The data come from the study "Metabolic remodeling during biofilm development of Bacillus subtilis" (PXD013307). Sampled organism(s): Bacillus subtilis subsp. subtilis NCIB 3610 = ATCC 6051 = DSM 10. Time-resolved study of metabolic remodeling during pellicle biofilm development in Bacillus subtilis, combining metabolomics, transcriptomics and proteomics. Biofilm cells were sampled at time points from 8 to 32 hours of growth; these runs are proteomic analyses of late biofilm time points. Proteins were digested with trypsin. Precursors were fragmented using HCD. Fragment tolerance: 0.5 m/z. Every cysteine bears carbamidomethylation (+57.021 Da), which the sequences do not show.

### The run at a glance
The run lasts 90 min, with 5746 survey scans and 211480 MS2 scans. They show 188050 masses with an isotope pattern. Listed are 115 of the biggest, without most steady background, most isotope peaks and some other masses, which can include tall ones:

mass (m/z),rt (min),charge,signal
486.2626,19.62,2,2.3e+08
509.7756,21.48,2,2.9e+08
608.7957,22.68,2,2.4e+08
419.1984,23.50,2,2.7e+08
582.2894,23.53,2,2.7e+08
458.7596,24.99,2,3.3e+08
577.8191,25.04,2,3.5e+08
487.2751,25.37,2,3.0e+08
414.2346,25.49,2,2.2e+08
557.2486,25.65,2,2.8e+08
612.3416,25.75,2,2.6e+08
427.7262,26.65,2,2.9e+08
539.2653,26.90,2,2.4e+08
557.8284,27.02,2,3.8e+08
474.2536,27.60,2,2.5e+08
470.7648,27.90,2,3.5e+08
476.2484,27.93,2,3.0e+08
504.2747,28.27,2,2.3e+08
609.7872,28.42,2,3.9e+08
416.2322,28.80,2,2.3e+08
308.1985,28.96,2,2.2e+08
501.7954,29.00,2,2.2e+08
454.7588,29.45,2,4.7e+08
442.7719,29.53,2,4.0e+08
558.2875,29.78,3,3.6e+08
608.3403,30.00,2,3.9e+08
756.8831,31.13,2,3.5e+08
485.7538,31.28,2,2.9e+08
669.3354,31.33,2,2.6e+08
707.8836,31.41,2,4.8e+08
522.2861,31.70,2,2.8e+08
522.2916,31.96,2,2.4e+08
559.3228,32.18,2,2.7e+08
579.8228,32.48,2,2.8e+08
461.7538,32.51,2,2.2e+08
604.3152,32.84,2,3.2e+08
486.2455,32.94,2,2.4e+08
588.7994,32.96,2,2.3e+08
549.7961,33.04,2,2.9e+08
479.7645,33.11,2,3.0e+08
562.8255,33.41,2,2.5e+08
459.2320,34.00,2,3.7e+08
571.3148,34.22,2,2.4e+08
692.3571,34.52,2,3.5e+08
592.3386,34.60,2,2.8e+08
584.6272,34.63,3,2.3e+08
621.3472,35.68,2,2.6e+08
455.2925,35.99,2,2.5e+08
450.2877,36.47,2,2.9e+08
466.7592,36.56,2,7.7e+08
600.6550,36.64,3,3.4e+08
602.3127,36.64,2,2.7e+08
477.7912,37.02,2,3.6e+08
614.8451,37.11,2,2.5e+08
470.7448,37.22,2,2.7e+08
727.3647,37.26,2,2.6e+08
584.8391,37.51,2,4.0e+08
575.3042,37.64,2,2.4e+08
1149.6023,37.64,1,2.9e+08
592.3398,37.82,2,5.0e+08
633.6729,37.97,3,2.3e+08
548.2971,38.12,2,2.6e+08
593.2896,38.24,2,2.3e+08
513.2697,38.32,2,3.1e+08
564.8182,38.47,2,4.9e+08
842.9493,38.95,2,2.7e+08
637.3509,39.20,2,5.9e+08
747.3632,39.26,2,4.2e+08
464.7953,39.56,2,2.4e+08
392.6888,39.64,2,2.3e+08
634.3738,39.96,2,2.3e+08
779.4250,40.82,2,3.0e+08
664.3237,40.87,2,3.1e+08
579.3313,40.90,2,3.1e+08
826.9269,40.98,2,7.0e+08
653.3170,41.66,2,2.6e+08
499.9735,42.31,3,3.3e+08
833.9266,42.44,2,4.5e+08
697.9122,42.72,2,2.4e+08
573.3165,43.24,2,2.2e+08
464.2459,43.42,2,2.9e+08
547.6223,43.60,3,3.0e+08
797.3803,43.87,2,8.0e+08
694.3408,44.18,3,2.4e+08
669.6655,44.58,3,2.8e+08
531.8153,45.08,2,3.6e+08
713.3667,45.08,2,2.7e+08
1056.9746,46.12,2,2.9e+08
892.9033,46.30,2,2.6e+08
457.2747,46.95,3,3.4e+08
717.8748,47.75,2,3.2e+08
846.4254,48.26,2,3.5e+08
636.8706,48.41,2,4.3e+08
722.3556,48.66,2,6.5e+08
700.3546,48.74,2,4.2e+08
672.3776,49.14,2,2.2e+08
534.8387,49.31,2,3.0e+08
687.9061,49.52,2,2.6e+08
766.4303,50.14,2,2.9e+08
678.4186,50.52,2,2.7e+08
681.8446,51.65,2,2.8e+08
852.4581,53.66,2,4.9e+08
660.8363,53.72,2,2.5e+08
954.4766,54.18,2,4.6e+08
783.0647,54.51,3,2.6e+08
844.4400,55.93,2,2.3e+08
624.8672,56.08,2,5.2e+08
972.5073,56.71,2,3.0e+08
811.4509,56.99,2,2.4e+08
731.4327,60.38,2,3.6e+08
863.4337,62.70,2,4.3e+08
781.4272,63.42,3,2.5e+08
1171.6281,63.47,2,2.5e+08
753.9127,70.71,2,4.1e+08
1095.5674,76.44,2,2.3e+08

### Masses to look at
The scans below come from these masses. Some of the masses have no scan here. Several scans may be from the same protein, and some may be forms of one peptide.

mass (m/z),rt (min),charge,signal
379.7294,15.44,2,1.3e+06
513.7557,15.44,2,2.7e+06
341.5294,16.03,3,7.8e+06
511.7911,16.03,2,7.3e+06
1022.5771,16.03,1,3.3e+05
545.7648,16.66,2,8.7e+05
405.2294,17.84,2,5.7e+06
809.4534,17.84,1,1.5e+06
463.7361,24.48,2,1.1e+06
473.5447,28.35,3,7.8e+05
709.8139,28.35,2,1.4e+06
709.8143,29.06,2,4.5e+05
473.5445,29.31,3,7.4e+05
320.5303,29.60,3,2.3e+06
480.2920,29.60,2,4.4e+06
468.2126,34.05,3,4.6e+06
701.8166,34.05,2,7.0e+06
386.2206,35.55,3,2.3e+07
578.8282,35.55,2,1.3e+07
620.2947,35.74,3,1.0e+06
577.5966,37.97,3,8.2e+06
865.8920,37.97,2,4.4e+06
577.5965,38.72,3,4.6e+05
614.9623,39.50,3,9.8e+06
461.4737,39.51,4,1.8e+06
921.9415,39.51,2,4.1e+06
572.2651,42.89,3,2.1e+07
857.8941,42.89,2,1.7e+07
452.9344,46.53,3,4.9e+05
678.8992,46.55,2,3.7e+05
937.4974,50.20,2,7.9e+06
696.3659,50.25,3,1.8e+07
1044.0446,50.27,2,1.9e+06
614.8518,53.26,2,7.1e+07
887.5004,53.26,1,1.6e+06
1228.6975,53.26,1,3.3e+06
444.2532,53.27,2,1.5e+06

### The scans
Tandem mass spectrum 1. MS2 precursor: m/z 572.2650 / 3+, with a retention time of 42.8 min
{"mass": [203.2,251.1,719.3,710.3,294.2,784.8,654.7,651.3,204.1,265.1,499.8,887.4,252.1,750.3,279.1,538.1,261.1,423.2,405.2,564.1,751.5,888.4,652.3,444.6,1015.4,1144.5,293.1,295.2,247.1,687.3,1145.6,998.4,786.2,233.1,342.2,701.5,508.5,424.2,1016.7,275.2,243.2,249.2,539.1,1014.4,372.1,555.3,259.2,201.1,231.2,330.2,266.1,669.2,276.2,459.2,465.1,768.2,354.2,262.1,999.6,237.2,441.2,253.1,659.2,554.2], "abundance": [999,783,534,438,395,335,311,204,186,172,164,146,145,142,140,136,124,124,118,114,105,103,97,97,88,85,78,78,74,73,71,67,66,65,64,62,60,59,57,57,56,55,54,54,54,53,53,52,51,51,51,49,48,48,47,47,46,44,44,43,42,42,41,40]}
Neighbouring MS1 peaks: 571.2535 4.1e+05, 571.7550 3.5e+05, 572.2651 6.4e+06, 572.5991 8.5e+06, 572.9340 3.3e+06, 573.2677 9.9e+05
Top hit: FMEYEQHVIDEFK
Certainty: high, 99%
Ions assigned:
* 251.1 = a2+
* 261.1 = b2-H2O+
* 279.1 = b2+
* 294.2 = y2+
* 405.2 = y3-H2O+
* 423.2 = y3+
* 444.6 = y7++
* 538.1 = y4+
* 539.1 = y4+ 13C
* 651.3 = y5+
* 652.3 = y5+ 13C
* 654.7 = y10++
* 710.3 = y11-H2O++ or y11-NH3++
* 719.3 = y11++
* 750.3 = y6+
* 784.8 = b12++ or y12++
* 887.4 = y7+
* 888.4 = y7+ 13C
* 1015.4 = y8+
* 1144.5 = y9+
* 1145.6 = y9+ 13C

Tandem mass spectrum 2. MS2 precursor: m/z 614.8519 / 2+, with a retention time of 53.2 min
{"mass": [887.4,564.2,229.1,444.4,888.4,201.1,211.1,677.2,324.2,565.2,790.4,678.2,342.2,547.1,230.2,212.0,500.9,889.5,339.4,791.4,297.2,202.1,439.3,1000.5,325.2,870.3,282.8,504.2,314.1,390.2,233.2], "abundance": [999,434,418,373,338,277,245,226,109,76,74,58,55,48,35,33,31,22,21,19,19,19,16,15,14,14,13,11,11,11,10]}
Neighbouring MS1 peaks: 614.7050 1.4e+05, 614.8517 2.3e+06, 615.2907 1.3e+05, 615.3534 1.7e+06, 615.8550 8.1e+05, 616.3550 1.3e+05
Top hit: DLIPIIPYER
Certainty: high, 99%
Ions assigned:
* 201.1 = a2+
* 211.1 = b2-H2O+
* 229.1 = b2+
* 314.1 = a3+
* 324.2 = b3-H2O+
* 339.4 = y5++
* 342.2 = b3+
* 444.4 = y7++
* 500.9 = y8++
* 547.1 = y4-NH3+
* 564.2 = y4+
* 565.2 = y4+ 13C
* 677.2 = y5+
* 678.2 = y5+ 13C
* 790.4 = y6+
* 791.4 = y6+ 13C
* 887.4 = y7+
* 888.4 = y7+ 13C

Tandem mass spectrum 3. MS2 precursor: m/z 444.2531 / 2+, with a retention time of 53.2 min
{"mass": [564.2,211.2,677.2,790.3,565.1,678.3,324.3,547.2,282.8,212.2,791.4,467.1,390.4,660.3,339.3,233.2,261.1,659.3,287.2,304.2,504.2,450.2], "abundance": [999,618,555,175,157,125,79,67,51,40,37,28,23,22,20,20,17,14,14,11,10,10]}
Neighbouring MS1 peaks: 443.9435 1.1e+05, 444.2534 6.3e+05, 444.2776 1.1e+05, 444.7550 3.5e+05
Relative to scan 2, this peptide measures about 341.20 Da lighter. The two peak together, so the shorter may have broken off the longer in the ion source. Shared peaks include that scan's y4+, y5+, y5++ and y6+.
Top hit: PIIPYER
Certainty: high, 99%
Ions assigned:
* 211.2 = b2+
* 282.8 = y4++
* 324.3 = b3+
* 339.3 = y5++
* 467.1 = y3+
* 547.2 = y4-NH3+
* 564.2 = y4+
* 565.1 = y4+ 13C
* 659.3 = y5-H2O+
* 660.3 = y5-NH3+
* 677.2 = y5+
* 678.3 = y5+ 13C
* 790.3 = y6+
* 791.4 = y6+ 13C

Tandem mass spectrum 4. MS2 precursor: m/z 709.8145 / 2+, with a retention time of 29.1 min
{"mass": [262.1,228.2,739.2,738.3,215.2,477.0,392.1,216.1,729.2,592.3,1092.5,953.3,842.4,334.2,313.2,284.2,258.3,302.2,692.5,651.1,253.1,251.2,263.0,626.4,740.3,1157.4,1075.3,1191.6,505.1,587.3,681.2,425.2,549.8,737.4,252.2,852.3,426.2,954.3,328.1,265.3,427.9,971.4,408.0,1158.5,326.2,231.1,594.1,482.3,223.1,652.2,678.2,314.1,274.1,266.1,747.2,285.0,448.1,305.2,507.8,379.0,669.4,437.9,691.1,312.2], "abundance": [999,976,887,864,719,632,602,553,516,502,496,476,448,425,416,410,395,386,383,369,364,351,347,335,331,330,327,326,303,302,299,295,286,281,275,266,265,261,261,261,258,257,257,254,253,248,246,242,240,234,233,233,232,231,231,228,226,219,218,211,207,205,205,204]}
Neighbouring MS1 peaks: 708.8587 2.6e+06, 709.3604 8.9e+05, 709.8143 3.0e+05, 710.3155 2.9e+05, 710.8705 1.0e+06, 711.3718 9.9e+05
Top hit: NM[+15.9949]WEIHDMAQK
Certainty: high, 99%
Ions assigned:
* 262.1 = b2+
* 328.1 = y3-H2O+
* 448.1 = b3+
* 592.3 = y5+
* 729.2 = y6+
* 842.4 = y7+
* 971.4 = y8+
* 1157.4 = y9+
* 1158.5 = y9+ 13C

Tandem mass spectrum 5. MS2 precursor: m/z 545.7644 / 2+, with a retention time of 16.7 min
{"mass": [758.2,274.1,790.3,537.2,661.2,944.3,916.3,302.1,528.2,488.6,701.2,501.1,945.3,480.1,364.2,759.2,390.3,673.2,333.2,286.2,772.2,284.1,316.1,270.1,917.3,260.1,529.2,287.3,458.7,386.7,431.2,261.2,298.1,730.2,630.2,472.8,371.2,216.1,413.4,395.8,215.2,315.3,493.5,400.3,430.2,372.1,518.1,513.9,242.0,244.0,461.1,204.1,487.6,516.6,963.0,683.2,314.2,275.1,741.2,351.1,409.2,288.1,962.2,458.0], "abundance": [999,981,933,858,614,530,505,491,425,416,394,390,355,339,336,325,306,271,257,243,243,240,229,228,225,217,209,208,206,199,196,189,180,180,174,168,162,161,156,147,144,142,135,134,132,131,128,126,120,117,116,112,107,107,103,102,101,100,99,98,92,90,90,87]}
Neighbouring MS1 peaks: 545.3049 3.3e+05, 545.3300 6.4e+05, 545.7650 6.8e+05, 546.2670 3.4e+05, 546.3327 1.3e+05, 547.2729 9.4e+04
Top hit: RAANCGAGWK
Certainty: high, 99%
Ions assigned:
* 333.2 = y2+
* 390.3 = y3+
* 461.1 = y4+
* 518.1 = y5+
* 630.2 = b6+
* 683.2 = b7-H2O+
* 701.2 = b7+
* 741.2 = b8-NH3+
* 758.2 = b8+
* 759.2 = b8+ 13C
* 944.3 = b9+
* 945.3 = b9+ 13C

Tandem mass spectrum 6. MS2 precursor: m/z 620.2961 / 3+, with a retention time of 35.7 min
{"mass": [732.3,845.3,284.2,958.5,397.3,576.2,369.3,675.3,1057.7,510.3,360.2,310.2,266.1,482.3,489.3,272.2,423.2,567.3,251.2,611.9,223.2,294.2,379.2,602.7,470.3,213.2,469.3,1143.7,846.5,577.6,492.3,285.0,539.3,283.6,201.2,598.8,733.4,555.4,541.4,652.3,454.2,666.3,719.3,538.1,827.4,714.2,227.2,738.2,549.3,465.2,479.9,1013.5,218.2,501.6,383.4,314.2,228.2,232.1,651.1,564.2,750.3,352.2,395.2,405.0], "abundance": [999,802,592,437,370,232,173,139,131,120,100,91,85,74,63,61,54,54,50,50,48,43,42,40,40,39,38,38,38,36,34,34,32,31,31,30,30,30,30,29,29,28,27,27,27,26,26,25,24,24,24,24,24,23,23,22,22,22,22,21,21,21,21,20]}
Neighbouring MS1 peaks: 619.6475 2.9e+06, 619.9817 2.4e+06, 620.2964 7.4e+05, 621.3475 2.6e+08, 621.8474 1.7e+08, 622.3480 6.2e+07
Relative to scan 1, the neutral mass is about 144.09 Da heavier. Shared peaks include that scan's y2+, y4+ and y6+.
Top hit: KFM[+15.9949]EYEQHVIDEFK
Certainty: fairly high, 90%
Ions assigned:
* 294.2 = y2+
* 395.2 = a3+
* 538.1 = y4+
* 555.4 = b8++
* 750.3 = y6+
* 827.4 = b6-NH3+

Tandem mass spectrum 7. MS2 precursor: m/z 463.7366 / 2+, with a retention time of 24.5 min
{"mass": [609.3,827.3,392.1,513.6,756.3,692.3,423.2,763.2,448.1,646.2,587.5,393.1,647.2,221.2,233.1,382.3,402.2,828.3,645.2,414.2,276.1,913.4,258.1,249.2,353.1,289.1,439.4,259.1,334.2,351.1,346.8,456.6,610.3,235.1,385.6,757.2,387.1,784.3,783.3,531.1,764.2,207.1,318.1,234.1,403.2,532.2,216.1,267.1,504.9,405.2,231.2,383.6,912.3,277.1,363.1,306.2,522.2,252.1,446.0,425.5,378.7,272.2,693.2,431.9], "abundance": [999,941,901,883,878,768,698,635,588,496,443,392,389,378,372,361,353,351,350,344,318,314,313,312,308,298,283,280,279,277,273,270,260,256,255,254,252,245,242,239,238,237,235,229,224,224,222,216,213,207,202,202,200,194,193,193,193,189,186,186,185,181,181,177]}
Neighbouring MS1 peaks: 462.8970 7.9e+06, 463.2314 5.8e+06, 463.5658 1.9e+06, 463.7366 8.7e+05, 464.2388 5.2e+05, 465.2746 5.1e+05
Top hit: VAM[+15.9949]SVFEK
Certainty: high, 99%
Ions assigned:
* 276.1 = y2+
* 318.1 = b3+
* 378.7 = y6++
* 387.1 = b4-H2O+
* 405.2 = b4+ or y3-H2O+
* 414.2 = y7++
* 423.2 = y3+
* 522.2 = y4+
* 609.3 = y5+
* 610.3 = y5+ 13C
* 756.3 = y6+
* 757.2 = y6+ 13C
* 827.3 = y7+
* 828.3 = y7+ 13C

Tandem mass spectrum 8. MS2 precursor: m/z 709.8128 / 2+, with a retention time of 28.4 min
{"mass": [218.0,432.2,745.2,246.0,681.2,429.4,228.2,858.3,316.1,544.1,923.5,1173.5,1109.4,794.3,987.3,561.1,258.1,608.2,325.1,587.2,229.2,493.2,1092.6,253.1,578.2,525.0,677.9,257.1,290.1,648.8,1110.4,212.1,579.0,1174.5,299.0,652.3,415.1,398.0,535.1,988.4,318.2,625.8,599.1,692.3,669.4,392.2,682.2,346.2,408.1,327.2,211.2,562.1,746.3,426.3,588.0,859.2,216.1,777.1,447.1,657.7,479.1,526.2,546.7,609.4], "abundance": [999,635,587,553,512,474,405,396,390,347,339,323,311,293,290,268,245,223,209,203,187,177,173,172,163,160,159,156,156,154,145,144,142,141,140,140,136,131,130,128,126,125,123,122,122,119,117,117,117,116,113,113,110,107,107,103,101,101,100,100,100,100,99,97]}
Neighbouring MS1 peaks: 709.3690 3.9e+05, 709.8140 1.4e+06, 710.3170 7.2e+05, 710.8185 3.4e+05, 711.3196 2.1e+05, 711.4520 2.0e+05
Top hit: NMWEIHDM[+15.9949]AQK
Certainty: high, 99%
Ions assigned:
* 218.0 = a2+
* 246.0 = b2+
* 257.1 = y2-H2O+
* 346.2 = y3+
* 415.1 = b3-NH3+
* 432.2 = b3+
* 493.2 = y4+
* 544.1 = b4-NH3+
* 561.1 = b4+
* 562.1 = b4+ 13C
* 587.2 = y9++
* 608.2 = y5+
* 745.2 = y6+
* 746.3 = y6+ 13C
* 794.3 = b6-NH3+
* 858.3 = y7+
* 859.2 = y7+ 13C
* 987.3 = y8+
* 988.4 = y8+ 13C
* 1173.5 = y9+
* 1174.5 = y9+ 13C

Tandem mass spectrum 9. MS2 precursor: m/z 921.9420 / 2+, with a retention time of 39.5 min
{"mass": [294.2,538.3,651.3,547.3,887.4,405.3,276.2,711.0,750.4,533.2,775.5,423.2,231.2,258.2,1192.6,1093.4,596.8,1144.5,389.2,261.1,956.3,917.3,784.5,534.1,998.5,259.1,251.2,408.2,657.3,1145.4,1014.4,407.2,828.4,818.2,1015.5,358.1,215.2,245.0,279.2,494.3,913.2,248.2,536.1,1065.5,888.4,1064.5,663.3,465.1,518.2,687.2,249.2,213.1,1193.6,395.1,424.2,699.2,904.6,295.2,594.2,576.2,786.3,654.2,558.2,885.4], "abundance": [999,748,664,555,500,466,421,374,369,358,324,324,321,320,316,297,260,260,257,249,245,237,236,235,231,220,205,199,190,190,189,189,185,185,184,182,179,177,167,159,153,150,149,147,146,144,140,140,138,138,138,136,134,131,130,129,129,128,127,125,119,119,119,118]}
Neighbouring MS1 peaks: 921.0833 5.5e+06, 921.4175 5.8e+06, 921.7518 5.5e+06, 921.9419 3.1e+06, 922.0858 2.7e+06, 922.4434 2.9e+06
Compared with scan 6, this peptide measures about 16.00 Da lighter. The peaks in common include scan 6's y2+, y4+ and y6+. Moved by the same mass, divided by the ion's charge: scan 6's b8++ to 547.3.
Top hit: KFMEYEQHVIDEFK
Certainty: high, 99%
Ions assigned:
* 248.2 = a2+
* 258.2 = b2-H2O+
* 276.2 = b2+
* 294.2 = y2+
* 389.2 = b3-H2O+
* 407.2 = b3+
* 423.2 = y3+
* 424.2 = y3+ 13C
* 518.2 = b4-H2O+
* 536.1 = b4+
* 538.3 = y4+
* 547.3 = b8++
* 651.3 = y5+
* 699.2 = b5+
* 711.0 = b11++
* 750.4 = y6+
* 775.5 = b12++ or y12-H2O++
* 784.5 = y12++
* 828.4 = b6+
* 887.4 = y7+
* 888.4 = y7+ 13C
* 956.3 = b7+
* 998.5 = y8-NH3+
* 1015.5 = y8+
* 1065.5 = a8+
* 1093.4 = b8+
* 1144.5 = y9+
* 1145.4 = y9+ 13C
* 1192.6 = b9+
* 1193.6 = b9+ 13C

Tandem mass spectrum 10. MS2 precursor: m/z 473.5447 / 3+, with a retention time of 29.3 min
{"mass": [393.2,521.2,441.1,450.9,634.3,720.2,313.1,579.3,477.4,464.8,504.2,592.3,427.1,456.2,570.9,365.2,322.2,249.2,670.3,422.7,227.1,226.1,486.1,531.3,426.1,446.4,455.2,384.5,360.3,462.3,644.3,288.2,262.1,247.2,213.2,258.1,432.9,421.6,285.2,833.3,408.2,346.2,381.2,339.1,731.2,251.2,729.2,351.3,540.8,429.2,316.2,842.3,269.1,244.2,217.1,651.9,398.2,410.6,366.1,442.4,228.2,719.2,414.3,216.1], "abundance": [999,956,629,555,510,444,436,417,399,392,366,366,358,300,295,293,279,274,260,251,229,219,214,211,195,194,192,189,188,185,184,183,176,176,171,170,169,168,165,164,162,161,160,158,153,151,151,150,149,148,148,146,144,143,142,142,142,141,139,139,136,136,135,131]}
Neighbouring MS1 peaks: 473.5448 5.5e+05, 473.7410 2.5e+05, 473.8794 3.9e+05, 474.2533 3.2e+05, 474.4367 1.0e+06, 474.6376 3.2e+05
The same neutral mass as scan 4, in a different charge state and at about the same time. Shared peaks include that scan's b2+, y5+, y6+ and y7+.
Top hit: NM[+15.9949]WEIHDMAQK
Certainty: high, 99%
Ions assigned:
* 262.1 = b2+
* 346.2 = y3+
* 365.2 = y6++
* 414.3 = b6++
* 421.6 = y7++
* 477.4 = y4+
* 486.1 = y8++
* 579.3 = y9++
* 592.3 = y5+
* 729.2 = y6+
* 842.3 = y7+

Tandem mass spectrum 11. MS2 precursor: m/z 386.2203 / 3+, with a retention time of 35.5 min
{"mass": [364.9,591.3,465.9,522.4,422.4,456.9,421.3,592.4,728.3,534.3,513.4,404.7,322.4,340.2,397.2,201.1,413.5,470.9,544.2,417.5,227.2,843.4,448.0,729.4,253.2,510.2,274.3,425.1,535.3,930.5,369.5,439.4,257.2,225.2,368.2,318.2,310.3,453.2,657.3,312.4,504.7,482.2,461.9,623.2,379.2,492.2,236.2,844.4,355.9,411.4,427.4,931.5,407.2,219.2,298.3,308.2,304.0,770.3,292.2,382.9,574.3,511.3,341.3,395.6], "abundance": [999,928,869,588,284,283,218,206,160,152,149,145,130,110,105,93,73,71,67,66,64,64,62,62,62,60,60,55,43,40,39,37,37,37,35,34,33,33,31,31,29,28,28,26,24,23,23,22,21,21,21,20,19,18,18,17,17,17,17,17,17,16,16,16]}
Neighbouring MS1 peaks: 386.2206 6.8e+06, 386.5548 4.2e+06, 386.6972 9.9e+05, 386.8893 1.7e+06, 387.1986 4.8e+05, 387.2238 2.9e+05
Top hit: LLSDHGIFVR
Certainty: high, 99%
Ions assigned:
* 227.2 = b2+
* 274.3 = y2+
* 364.9 = y6++
* 421.3 = y3+
* 422.4 = y7++
* 456.9 = y8-H2O++
* 465.9 = y8++
* 513.4 = y9-H2O++
* 522.4 = y9++
* 534.3 = y4+
* 535.3 = y4+ 13C
* 591.3 = y5+
* 592.4 = y5+ 13C
* 623.2 = b6+
* 728.3 = y6+
* 729.4 = y6+ 13C
* 843.4 = y7+
* 844.4 = y7+ 13C
* 930.5 = y8+
* 931.5 = y8+ 13C

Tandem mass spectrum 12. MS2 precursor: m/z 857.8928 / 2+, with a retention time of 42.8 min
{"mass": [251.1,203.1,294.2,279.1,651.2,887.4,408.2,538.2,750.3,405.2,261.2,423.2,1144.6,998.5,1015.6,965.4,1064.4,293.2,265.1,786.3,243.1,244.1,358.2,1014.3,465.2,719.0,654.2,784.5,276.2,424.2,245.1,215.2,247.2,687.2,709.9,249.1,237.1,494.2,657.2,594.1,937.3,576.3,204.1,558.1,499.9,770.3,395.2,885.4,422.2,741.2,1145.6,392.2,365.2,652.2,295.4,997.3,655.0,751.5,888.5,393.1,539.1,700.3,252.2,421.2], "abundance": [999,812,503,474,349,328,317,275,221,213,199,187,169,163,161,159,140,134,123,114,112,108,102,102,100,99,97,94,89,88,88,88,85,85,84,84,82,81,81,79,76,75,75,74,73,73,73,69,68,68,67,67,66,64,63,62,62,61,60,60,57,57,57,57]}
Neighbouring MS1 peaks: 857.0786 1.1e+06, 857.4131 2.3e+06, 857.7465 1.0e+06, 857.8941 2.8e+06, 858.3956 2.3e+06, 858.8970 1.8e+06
The same neutral mass as scan 1, at another charge and at about the same time. Recurring here: that scan's y3+, y4+, y5+, y6+, y7+, y8+, y9+ and y11++.
Top hit: FMEYEQHVIDEFK
Certainty: high, 99%
Ions assigned:
* 251.1 = a2+
* 276.2 = y2-H2O+
* 279.1 = b2+
* 294.2 = y2+
* 405.2 = y3-H2O+
* 408.2 = b3+
* 423.2 = y3+
* 538.2 = y4+
* 539.1 = y4+ 13C
* 651.2 = y5+
* 652.2 = y5+ 13C
* 700.3 = b5+
* 709.9 = y11-H2O++
* 719.0 = y11++
* 750.3 = y6+
* 751.5 = y6+ 13C
* 784.5 = y12++
* 887.4 = y7+
* 888.5 = y7+ 13C
* 937.3 = a7+
* 965.4 = b7+
* 998.5 = y8-NH3+
* 1015.6 = y8+
* 1064.4 = b8+
* 1144.6 = y9+
* 1145.6 = y9+ 13C

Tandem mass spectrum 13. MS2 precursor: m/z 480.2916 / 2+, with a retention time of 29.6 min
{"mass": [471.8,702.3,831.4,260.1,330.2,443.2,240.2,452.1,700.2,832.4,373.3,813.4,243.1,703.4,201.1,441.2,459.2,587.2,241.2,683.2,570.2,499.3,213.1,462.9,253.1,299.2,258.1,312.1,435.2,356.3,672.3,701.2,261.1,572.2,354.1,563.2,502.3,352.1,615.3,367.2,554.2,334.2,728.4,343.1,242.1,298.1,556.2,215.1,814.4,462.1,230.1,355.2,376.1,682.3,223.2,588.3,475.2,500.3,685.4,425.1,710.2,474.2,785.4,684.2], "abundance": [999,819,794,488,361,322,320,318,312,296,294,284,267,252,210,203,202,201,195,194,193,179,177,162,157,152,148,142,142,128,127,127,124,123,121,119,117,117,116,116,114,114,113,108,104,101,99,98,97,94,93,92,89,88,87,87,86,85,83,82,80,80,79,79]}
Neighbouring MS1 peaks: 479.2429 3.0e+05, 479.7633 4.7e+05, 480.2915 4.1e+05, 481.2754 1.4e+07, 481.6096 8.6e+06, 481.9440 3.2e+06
Top hit: KESLELLK
Certainty: high, 98%
Ions assigned:
* 230.1 = a2+
* 258.1 = b2+
* 260.1 = y2+
* 373.3 = y3+
* 441.2 = b4-NH3+
* 502.3 = y4+
* 570.2 = b5-NH3+
* 587.2 = b5+
* 588.3 = b5+ 13C
* 615.3 = y5+
* 682.3 = b6-H2O+
* 685.4 = y6-NH3+
* 700.2 = b6+
* 701.2 = b6+ 13C
* 702.3 = y6+
* 703.4 = y6+ 13C
* 785.4 = a7+
* 813.4 = b7+
* 831.4 = y7+
* 832.4 = y7+ 13C

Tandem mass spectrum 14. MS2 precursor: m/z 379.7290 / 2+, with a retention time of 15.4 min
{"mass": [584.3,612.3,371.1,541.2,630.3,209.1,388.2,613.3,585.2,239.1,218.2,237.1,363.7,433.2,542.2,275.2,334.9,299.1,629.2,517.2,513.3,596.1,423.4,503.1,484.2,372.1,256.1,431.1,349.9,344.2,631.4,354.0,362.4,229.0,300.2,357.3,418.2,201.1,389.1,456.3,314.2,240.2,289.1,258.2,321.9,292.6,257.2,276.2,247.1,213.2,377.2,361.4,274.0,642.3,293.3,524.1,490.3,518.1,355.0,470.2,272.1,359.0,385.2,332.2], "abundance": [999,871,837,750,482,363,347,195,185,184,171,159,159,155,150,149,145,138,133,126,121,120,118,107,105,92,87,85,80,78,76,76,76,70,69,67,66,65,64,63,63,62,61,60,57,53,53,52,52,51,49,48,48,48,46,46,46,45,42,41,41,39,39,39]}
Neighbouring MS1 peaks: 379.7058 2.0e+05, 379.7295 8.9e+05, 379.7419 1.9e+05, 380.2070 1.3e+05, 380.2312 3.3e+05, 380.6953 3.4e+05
Top hit: VRDLGAK
Certainty: high, 99%
Ions assigned:
* 201.1 = y2-NH3+
* 218.2 = y2+
* 239.1 = b2-NH3+
* 256.1 = b2+
* 275.2 = y3+
* 354.0 = b3-NH3+
* 388.2 = y4+
* 389.1 = y4+ 13C
* 484.2 = b4+
* 503.1 = y5+
* 513.3 = a5+
* 541.2 = b5+
* 542.2 = b5+ 13C
* 612.3 = b6+
* 613.3 = b6+ 13C
* 642.3 = y6-NH3+

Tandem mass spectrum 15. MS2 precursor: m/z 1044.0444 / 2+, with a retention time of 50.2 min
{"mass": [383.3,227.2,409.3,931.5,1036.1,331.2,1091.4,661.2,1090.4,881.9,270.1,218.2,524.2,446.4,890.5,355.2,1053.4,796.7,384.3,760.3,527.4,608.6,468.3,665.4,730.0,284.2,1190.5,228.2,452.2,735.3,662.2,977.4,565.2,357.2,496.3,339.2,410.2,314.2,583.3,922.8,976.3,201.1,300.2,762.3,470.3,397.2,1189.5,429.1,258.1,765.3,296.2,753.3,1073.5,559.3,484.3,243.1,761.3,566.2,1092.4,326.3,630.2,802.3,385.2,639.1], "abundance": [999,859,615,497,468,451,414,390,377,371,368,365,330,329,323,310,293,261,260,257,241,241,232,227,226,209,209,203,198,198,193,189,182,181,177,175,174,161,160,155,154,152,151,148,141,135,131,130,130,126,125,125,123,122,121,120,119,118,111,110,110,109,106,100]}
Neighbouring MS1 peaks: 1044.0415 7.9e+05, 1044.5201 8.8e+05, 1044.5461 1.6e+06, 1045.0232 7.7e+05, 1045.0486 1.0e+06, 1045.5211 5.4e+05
Top hit: IIVGISLDSVNSEVHDSFR
Certainty: high, 99%
Ions assigned:
* 227.2 = b2+
* 326.3 = b3+
* 355.2 = a4+
* 383.3 = b4+
* 384.3 = b4+ 13C
* 409.3 = y3+
* 410.2 = y3+ 13C
* 468.3 = a5+
* 496.3 = b5+
* 524.2 = y4+
* 583.3 = b6+
* 661.2 = y5+
* 662.2 = y5+ 13C
* 760.3 = y6+
* 761.3 = y6+ 13C
* 881.9 = y16++
* 976.3 = y8+
* 1090.4 = y9+
* 1189.5 = y10+

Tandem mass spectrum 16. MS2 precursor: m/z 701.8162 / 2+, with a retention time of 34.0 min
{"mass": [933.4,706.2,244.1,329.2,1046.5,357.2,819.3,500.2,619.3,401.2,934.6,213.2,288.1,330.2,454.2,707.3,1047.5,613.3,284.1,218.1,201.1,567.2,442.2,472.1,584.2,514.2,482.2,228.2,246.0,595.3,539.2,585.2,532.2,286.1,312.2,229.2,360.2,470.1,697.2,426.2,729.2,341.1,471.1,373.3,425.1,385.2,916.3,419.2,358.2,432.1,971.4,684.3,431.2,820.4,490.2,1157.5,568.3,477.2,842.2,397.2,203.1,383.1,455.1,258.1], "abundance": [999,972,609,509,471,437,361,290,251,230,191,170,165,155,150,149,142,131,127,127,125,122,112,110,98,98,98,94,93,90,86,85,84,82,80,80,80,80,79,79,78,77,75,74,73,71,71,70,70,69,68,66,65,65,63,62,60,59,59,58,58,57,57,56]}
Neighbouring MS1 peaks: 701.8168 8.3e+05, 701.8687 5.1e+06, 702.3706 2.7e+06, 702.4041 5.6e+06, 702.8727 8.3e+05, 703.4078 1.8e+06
Against scan 8, this peptide measures about 15.99 Da lighter. The peaks in common include scan 8's b2+ and b3+. Moved by the same mass: that scan's y4+ to 477.2, y6+ to 729.2, y8+ to 971.4, y9+ to 1157.5.
Top hit: NMWEIHDMAQK
Certainty: fairly high, 90%
Ions assigned:
* 218.1 = a2+
* 228.2 = b2-H2O+
* 246.0 = b2+
* 258.1 = y2-NH3+
* 329.2 = y3-NH3+
* 432.1 = b3+
* 477.2 = y4+
* 729.2 = y6+
* 971.4 = y8+
* 1157.5 = y9+

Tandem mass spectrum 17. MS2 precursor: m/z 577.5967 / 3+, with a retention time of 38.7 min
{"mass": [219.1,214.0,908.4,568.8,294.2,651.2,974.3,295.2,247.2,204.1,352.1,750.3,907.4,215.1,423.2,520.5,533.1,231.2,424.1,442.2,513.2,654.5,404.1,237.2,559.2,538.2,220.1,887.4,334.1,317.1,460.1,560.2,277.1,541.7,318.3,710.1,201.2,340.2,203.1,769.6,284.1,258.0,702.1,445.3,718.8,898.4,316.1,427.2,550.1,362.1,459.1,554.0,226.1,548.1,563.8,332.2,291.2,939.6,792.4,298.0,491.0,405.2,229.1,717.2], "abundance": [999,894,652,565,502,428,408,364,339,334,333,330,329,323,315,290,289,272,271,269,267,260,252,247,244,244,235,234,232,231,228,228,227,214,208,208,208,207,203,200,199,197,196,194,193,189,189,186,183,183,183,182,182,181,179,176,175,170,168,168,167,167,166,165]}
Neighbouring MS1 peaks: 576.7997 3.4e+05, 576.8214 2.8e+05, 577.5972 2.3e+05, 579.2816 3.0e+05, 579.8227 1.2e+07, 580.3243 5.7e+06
Compared with scan 1, the neutral mass is about 16.00 Da heavier. Shared peaks include that scan's y2+, y3+, y4+, y5+, y6+, y7+, y10++ and y11++.
Top hit: FM[+15.9949]EYEQHVIDEFK
Certainty: high, 99%
Ions assigned:
* 277.1 = b2-H2O+ or y2-NH3+
* 294.2 = y2+
* 423.2 = y3+
* 538.2 = y4+
* 559.2 = a4+
* 651.2 = y5+
* 654.5 = y10++
* 718.8 = y11++
* 750.3 = y6+
* 792.4 = y12++
* 887.4 = y7+

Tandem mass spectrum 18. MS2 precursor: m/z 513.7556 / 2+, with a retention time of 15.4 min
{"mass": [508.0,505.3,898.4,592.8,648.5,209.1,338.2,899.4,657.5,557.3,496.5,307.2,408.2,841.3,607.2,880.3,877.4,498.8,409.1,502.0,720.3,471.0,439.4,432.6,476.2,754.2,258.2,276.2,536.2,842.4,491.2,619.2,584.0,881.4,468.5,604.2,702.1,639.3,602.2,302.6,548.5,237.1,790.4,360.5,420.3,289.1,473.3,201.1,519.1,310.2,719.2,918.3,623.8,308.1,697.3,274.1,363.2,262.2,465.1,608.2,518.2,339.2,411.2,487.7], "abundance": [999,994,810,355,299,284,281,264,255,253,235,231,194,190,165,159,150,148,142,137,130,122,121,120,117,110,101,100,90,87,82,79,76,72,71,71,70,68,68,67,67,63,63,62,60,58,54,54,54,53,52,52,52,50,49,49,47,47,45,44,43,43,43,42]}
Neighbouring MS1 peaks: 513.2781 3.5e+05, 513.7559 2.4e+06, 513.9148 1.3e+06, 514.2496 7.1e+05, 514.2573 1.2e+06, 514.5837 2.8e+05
Top hit: KGSFAQTCK
Certainty: high, 99%
Ions assigned:
* 289.1 = y2-H2O+
* 307.2 = y2+
* 408.2 = y3+
* 420.3 = b4+
* 473.3 = b5-H2O+
* 491.2 = b5+
* 518.2 = y4-H2O+
* 519.1 = y4-NH3+
* 536.2 = y4+
* 602.2 = b6-NH3+
* 607.2 = y5+
* 608.2 = y5+ 13C
* 619.2 = b6+
* 720.3 = b7+
* 754.2 = y6+
* 841.3 = y7+
* 842.4 = y7+ 13C
* 880.3 = b8+
* 898.4 = y8+
* 899.4 = y8+ 13C

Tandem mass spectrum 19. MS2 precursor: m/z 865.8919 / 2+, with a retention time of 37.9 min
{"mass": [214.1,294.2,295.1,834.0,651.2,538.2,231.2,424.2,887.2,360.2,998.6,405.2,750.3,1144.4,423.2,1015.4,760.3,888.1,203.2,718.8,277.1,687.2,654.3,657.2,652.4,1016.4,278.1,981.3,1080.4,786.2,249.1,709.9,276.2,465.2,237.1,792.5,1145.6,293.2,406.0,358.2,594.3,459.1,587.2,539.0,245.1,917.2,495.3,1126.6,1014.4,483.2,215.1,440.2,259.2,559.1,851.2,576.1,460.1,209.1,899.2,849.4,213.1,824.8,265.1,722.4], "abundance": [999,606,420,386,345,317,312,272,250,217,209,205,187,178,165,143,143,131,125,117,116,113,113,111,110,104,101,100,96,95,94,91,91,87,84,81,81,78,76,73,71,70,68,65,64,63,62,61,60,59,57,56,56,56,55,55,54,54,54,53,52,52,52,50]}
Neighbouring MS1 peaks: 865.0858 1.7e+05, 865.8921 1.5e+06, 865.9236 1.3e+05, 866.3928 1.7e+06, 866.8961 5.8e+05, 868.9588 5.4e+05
The same neutral mass as scan 17, at another charge. The peaks in common include scan 17's y3+, y4+, y5+, y6+, y7+, y10++, y11++ and y12++.
Top hit: FM[+15.9949]EYEQHVIDEFK
Certainty: high, 99%
Ions assigned:
* 276.2 = y2-H2O+
* 277.1 = b2-H2O+ or y2-NH3+
* 294.2 = y2+
* 405.2 = y3-H2O+
* 423.2 = y3+
* 424.2 = b3+
* 538.2 = y4+
* 539.0 = y4+ 13C
* 559.1 = a4+
* 587.2 = b4+
* 651.2 = y5+
* 652.4 = y5+ 13C
* 654.3 = y10++
* 718.8 = y11++
* 750.3 = y6+
* 792.5 = y12++
* 887.2 = y7+
* 888.1 = y7+ 13C
* 981.3 = b7+
* 1015.4 = y8+
* 1016.4 = y8+ 13C
* 1080.4 = b8+
* 1126.6 = y9-H2O+
* 1144.4 = y9+
* 1145.6 = y9+ 13C

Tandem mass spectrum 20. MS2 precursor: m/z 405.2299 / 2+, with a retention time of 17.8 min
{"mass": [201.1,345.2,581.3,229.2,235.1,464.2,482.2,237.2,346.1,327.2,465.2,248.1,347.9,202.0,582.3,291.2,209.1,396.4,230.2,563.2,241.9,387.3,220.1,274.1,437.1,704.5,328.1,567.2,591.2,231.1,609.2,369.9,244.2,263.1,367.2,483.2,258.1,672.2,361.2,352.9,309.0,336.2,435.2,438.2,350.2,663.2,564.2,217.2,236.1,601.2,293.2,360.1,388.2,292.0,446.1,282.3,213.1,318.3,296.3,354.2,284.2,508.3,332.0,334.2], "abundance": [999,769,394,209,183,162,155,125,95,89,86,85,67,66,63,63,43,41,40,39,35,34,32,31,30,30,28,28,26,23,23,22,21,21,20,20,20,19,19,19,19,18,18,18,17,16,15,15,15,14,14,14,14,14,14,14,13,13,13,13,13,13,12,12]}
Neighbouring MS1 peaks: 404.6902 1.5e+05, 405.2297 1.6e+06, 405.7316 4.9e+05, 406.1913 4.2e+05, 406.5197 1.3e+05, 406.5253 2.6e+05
Top hit: DIVHPTK
Certainty: high, 99%
Ions assigned:
* 201.1 = a2+
* 229.2 = b2+
* 248.1 = y2+
* 291.2 = y5++
* 327.2 = y3-H2O+
* 345.2 = y3+
* 464.2 = y4-H2O+
* 482.2 = y4+
* 483.2 = y4+ 13C
* 581.3 = y5+
* 582.3 = y5+ 13C

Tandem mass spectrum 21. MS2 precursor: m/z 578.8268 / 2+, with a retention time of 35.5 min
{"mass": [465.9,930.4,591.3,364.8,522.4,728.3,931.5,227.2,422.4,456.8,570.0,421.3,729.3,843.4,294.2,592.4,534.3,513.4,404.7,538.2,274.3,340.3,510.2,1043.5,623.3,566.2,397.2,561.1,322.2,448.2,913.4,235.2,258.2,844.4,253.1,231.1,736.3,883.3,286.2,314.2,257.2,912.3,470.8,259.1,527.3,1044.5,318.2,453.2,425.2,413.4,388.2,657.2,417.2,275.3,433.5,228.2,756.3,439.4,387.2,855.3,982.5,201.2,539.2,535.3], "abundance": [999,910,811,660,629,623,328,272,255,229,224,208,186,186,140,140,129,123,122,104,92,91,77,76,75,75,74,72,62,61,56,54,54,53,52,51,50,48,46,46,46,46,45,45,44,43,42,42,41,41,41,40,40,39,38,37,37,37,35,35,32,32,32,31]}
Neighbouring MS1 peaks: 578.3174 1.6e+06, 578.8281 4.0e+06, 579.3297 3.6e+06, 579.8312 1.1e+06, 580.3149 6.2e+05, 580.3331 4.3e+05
The same neutral mass as scan 11, at another charge and at about the same time. Shared peaks include scan 11's y5+, y6+, y6++, y7+, y7++, y8+, y8++ and y9++.
Top hit: LLSDHGIFVR
Certainty: high, 99%
Ions assigned:
* 227.2 = b2+
* 257.2 = y2-NH3+
* 274.3 = y2+
* 286.2 = a3+
* 314.2 = b3+
* 364.8 = y6++
* 421.3 = y3+
* 422.4 = y7++
* 456.8 = y8-H2O++
* 465.9 = y8++
* 513.4 = y9-H2O++
* 522.4 = y9++
* 534.3 = y4+
* 535.3 = y4+ 13C
* 566.2 = b5+
* 570.0 = precursor-H2O++
* 591.3 = y5+
* 592.4 = y5+ 13C
* 623.3 = b6+
* 728.3 = y6+
* 729.3 = y6+ 13C
* 736.3 = b7+
* 843.4 = y7+
* 844.4 = y7+ 13C
* 913.4 = y8-NH3+
* 930.4 = y8+
* 931.5 = y8+ 13C
* 982.5 = b9+
* 1043.5 = y9+
* 1044.5 = y9+ 13C

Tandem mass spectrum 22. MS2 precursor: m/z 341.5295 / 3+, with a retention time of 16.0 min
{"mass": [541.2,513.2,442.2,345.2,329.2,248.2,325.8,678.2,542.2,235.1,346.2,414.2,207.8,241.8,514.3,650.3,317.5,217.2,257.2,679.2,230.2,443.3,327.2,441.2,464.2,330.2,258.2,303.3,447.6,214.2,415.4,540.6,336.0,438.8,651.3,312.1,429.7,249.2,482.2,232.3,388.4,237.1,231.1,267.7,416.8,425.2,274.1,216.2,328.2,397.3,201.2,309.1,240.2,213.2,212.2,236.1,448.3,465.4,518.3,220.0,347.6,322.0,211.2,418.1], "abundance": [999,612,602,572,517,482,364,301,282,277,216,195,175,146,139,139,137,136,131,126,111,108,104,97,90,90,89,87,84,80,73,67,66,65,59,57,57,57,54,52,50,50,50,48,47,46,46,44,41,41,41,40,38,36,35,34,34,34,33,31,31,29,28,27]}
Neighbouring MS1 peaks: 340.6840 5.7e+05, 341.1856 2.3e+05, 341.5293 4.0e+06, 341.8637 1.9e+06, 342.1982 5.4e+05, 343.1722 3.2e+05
Relative to scan 20, this peptide measures about 213.12 Da heavier. The peaks in common include scan 20's y2+, y3+ and y4+. Moved by the same mass: scan 20's b2+ to 442.2 (b4+ here).
Top hit: GRDIVHPTK
Certainty: high, 99%
Ions assigned:
* 214.2 = b2+
* 241.8 = y4++
* 248.2 = y2+
* 312.1 = b3-NH3+
* 327.2 = y3-H2O+
* 329.2 = b3+
* 345.2 = y3+
* 442.2 = b4+
* 443.3 = b4+ 13C
* 464.2 = y4-H2O+
* 465.4 = y4-H2O+ 13C
* 482.2 = y4+
* 541.2 = b5+
* 542.2 = b5+ 13C
* 678.2 = b6+
* 679.2 = b6+ 13C

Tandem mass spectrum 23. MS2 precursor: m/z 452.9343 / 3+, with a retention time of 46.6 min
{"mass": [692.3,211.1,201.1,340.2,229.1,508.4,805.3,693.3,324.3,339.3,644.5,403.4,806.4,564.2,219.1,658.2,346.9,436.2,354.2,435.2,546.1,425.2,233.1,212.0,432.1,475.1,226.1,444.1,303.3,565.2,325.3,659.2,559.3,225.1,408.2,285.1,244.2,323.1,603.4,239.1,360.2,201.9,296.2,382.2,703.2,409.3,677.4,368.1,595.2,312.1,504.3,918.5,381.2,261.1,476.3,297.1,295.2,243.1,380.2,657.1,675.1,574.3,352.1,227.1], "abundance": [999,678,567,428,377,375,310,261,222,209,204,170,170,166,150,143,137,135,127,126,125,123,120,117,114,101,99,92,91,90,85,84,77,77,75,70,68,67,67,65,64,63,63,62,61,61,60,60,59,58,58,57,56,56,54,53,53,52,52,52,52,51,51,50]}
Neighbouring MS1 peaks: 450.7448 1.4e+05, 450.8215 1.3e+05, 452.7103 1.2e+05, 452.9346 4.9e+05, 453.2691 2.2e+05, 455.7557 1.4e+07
Against scan 2, this peptide measures about 128.09 Da heavier. Recurring here: that scan's b2+. Moved by the same mass, divided by the ion's charge: that scan's y4+ to 692.3 (y5+ here), y5+ to 805.3 (y6+ here), y5++ to 403.4 (y6++ here), y6+ to 918.5 (y7+ here), y7++ to 508.4 (y8++ here).
Top hit: DLIPIIPYERK
Certainty: high, 99%
Ions assigned:
* 201.1 = a2+
* 211.1 = b2-H2O+
* 229.1 = b2+
* 285.1 = y2-H2O+
* 303.3 = y2+
* 324.3 = b6-H2O++ or b3-H2O+
* 339.3 = y8+++
* 346.9 = y5++
* 403.4 = y6++
* 432.1 = y3+
* 508.4 = y8++
* 595.2 = y4+
* 692.3 = y5+
* 693.3 = y5+ 13C
* 805.3 = y6+
* 806.4 = y6+ 13C
* 918.5 = y7+

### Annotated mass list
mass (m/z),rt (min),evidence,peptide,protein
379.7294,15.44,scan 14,VRDLGAK,albA
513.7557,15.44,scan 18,KGSFAQTCK,albA
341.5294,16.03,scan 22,GRDIVHPTK,albA
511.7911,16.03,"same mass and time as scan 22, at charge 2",GRDIVHPTK,albA
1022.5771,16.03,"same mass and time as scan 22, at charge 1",GRDIVHPTK,albA
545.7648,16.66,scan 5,RAANCGAGWK,albA
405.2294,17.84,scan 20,DIVHPTK,albA
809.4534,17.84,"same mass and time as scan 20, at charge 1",DIVHPTK,albA
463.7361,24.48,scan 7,VAM[+15.9949]SVFEK,albA
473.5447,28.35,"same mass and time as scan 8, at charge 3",NMWEIHDM[+15.9949]AQK,albA
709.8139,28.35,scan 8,NMWEIHDM[+15.9949]AQK,albA
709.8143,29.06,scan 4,NM[+15.9949]WEIHDMAQK,albA
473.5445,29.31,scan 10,NM[+15.9949]WEIHDMAQK,albA
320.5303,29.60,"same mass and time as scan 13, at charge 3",KESLELLK,albA
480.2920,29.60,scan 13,KESLELLK,albA
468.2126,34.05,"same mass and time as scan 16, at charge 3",NMWEIHDMAQK,albA
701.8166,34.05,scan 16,NMWEIHDMAQK,albA
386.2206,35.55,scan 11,LLSDHGIFVR,albA
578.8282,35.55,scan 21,LLSDHGIFVR,albA
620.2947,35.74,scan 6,KFM[+15.9949]EYEQHVIDEFK,albA
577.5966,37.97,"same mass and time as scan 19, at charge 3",FM[+15.9949]EYEQHVIDEFK,albA
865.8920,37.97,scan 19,FM[+15.9949]EYEQHVIDEFK,albA
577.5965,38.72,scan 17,FM[+15.9949]EYEQHVIDEFK,albA
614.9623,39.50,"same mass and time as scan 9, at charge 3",KFMEYEQHVIDEFK,albA
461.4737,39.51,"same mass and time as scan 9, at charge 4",KFMEYEQHVIDEFK,albA
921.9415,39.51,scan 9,KFMEYEQHVIDEFK,albA
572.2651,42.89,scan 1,FMEYEQHVIDEFK,albA
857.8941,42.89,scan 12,FMEYEQHVIDEFK,albA
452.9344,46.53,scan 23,DLIPIIPYERK,albA
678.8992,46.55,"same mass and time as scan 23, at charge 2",DLIPIIPYERK,albA
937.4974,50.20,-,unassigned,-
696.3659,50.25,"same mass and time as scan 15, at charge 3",IIVGISLDSVNSEVHDSFR,albA
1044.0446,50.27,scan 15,IIVGISLDSVNSEVHDSFR,albA
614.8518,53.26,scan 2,DLIPIIPYER,albA
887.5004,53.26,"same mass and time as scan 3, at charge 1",PIIPYER,albA
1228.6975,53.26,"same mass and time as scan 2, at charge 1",DLIPIIPYER,albA
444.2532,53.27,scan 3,PIIPYER,albA

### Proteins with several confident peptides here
- Scans 1, 2, 3, 4, 5, 6, 7, 8, 9, 10, 11, 12, 13, 14, 15, 16, 17, 18, 19, 20, 21, 22 and 23: 15 peptides of Antilisterial bacteriocin subtilosin biosynthesis protein AlbA (albA, P71011). These scans cover residues 206-213, 219-237, 240-248, 252-287, 300-308 and 315-349 of its 448 residues.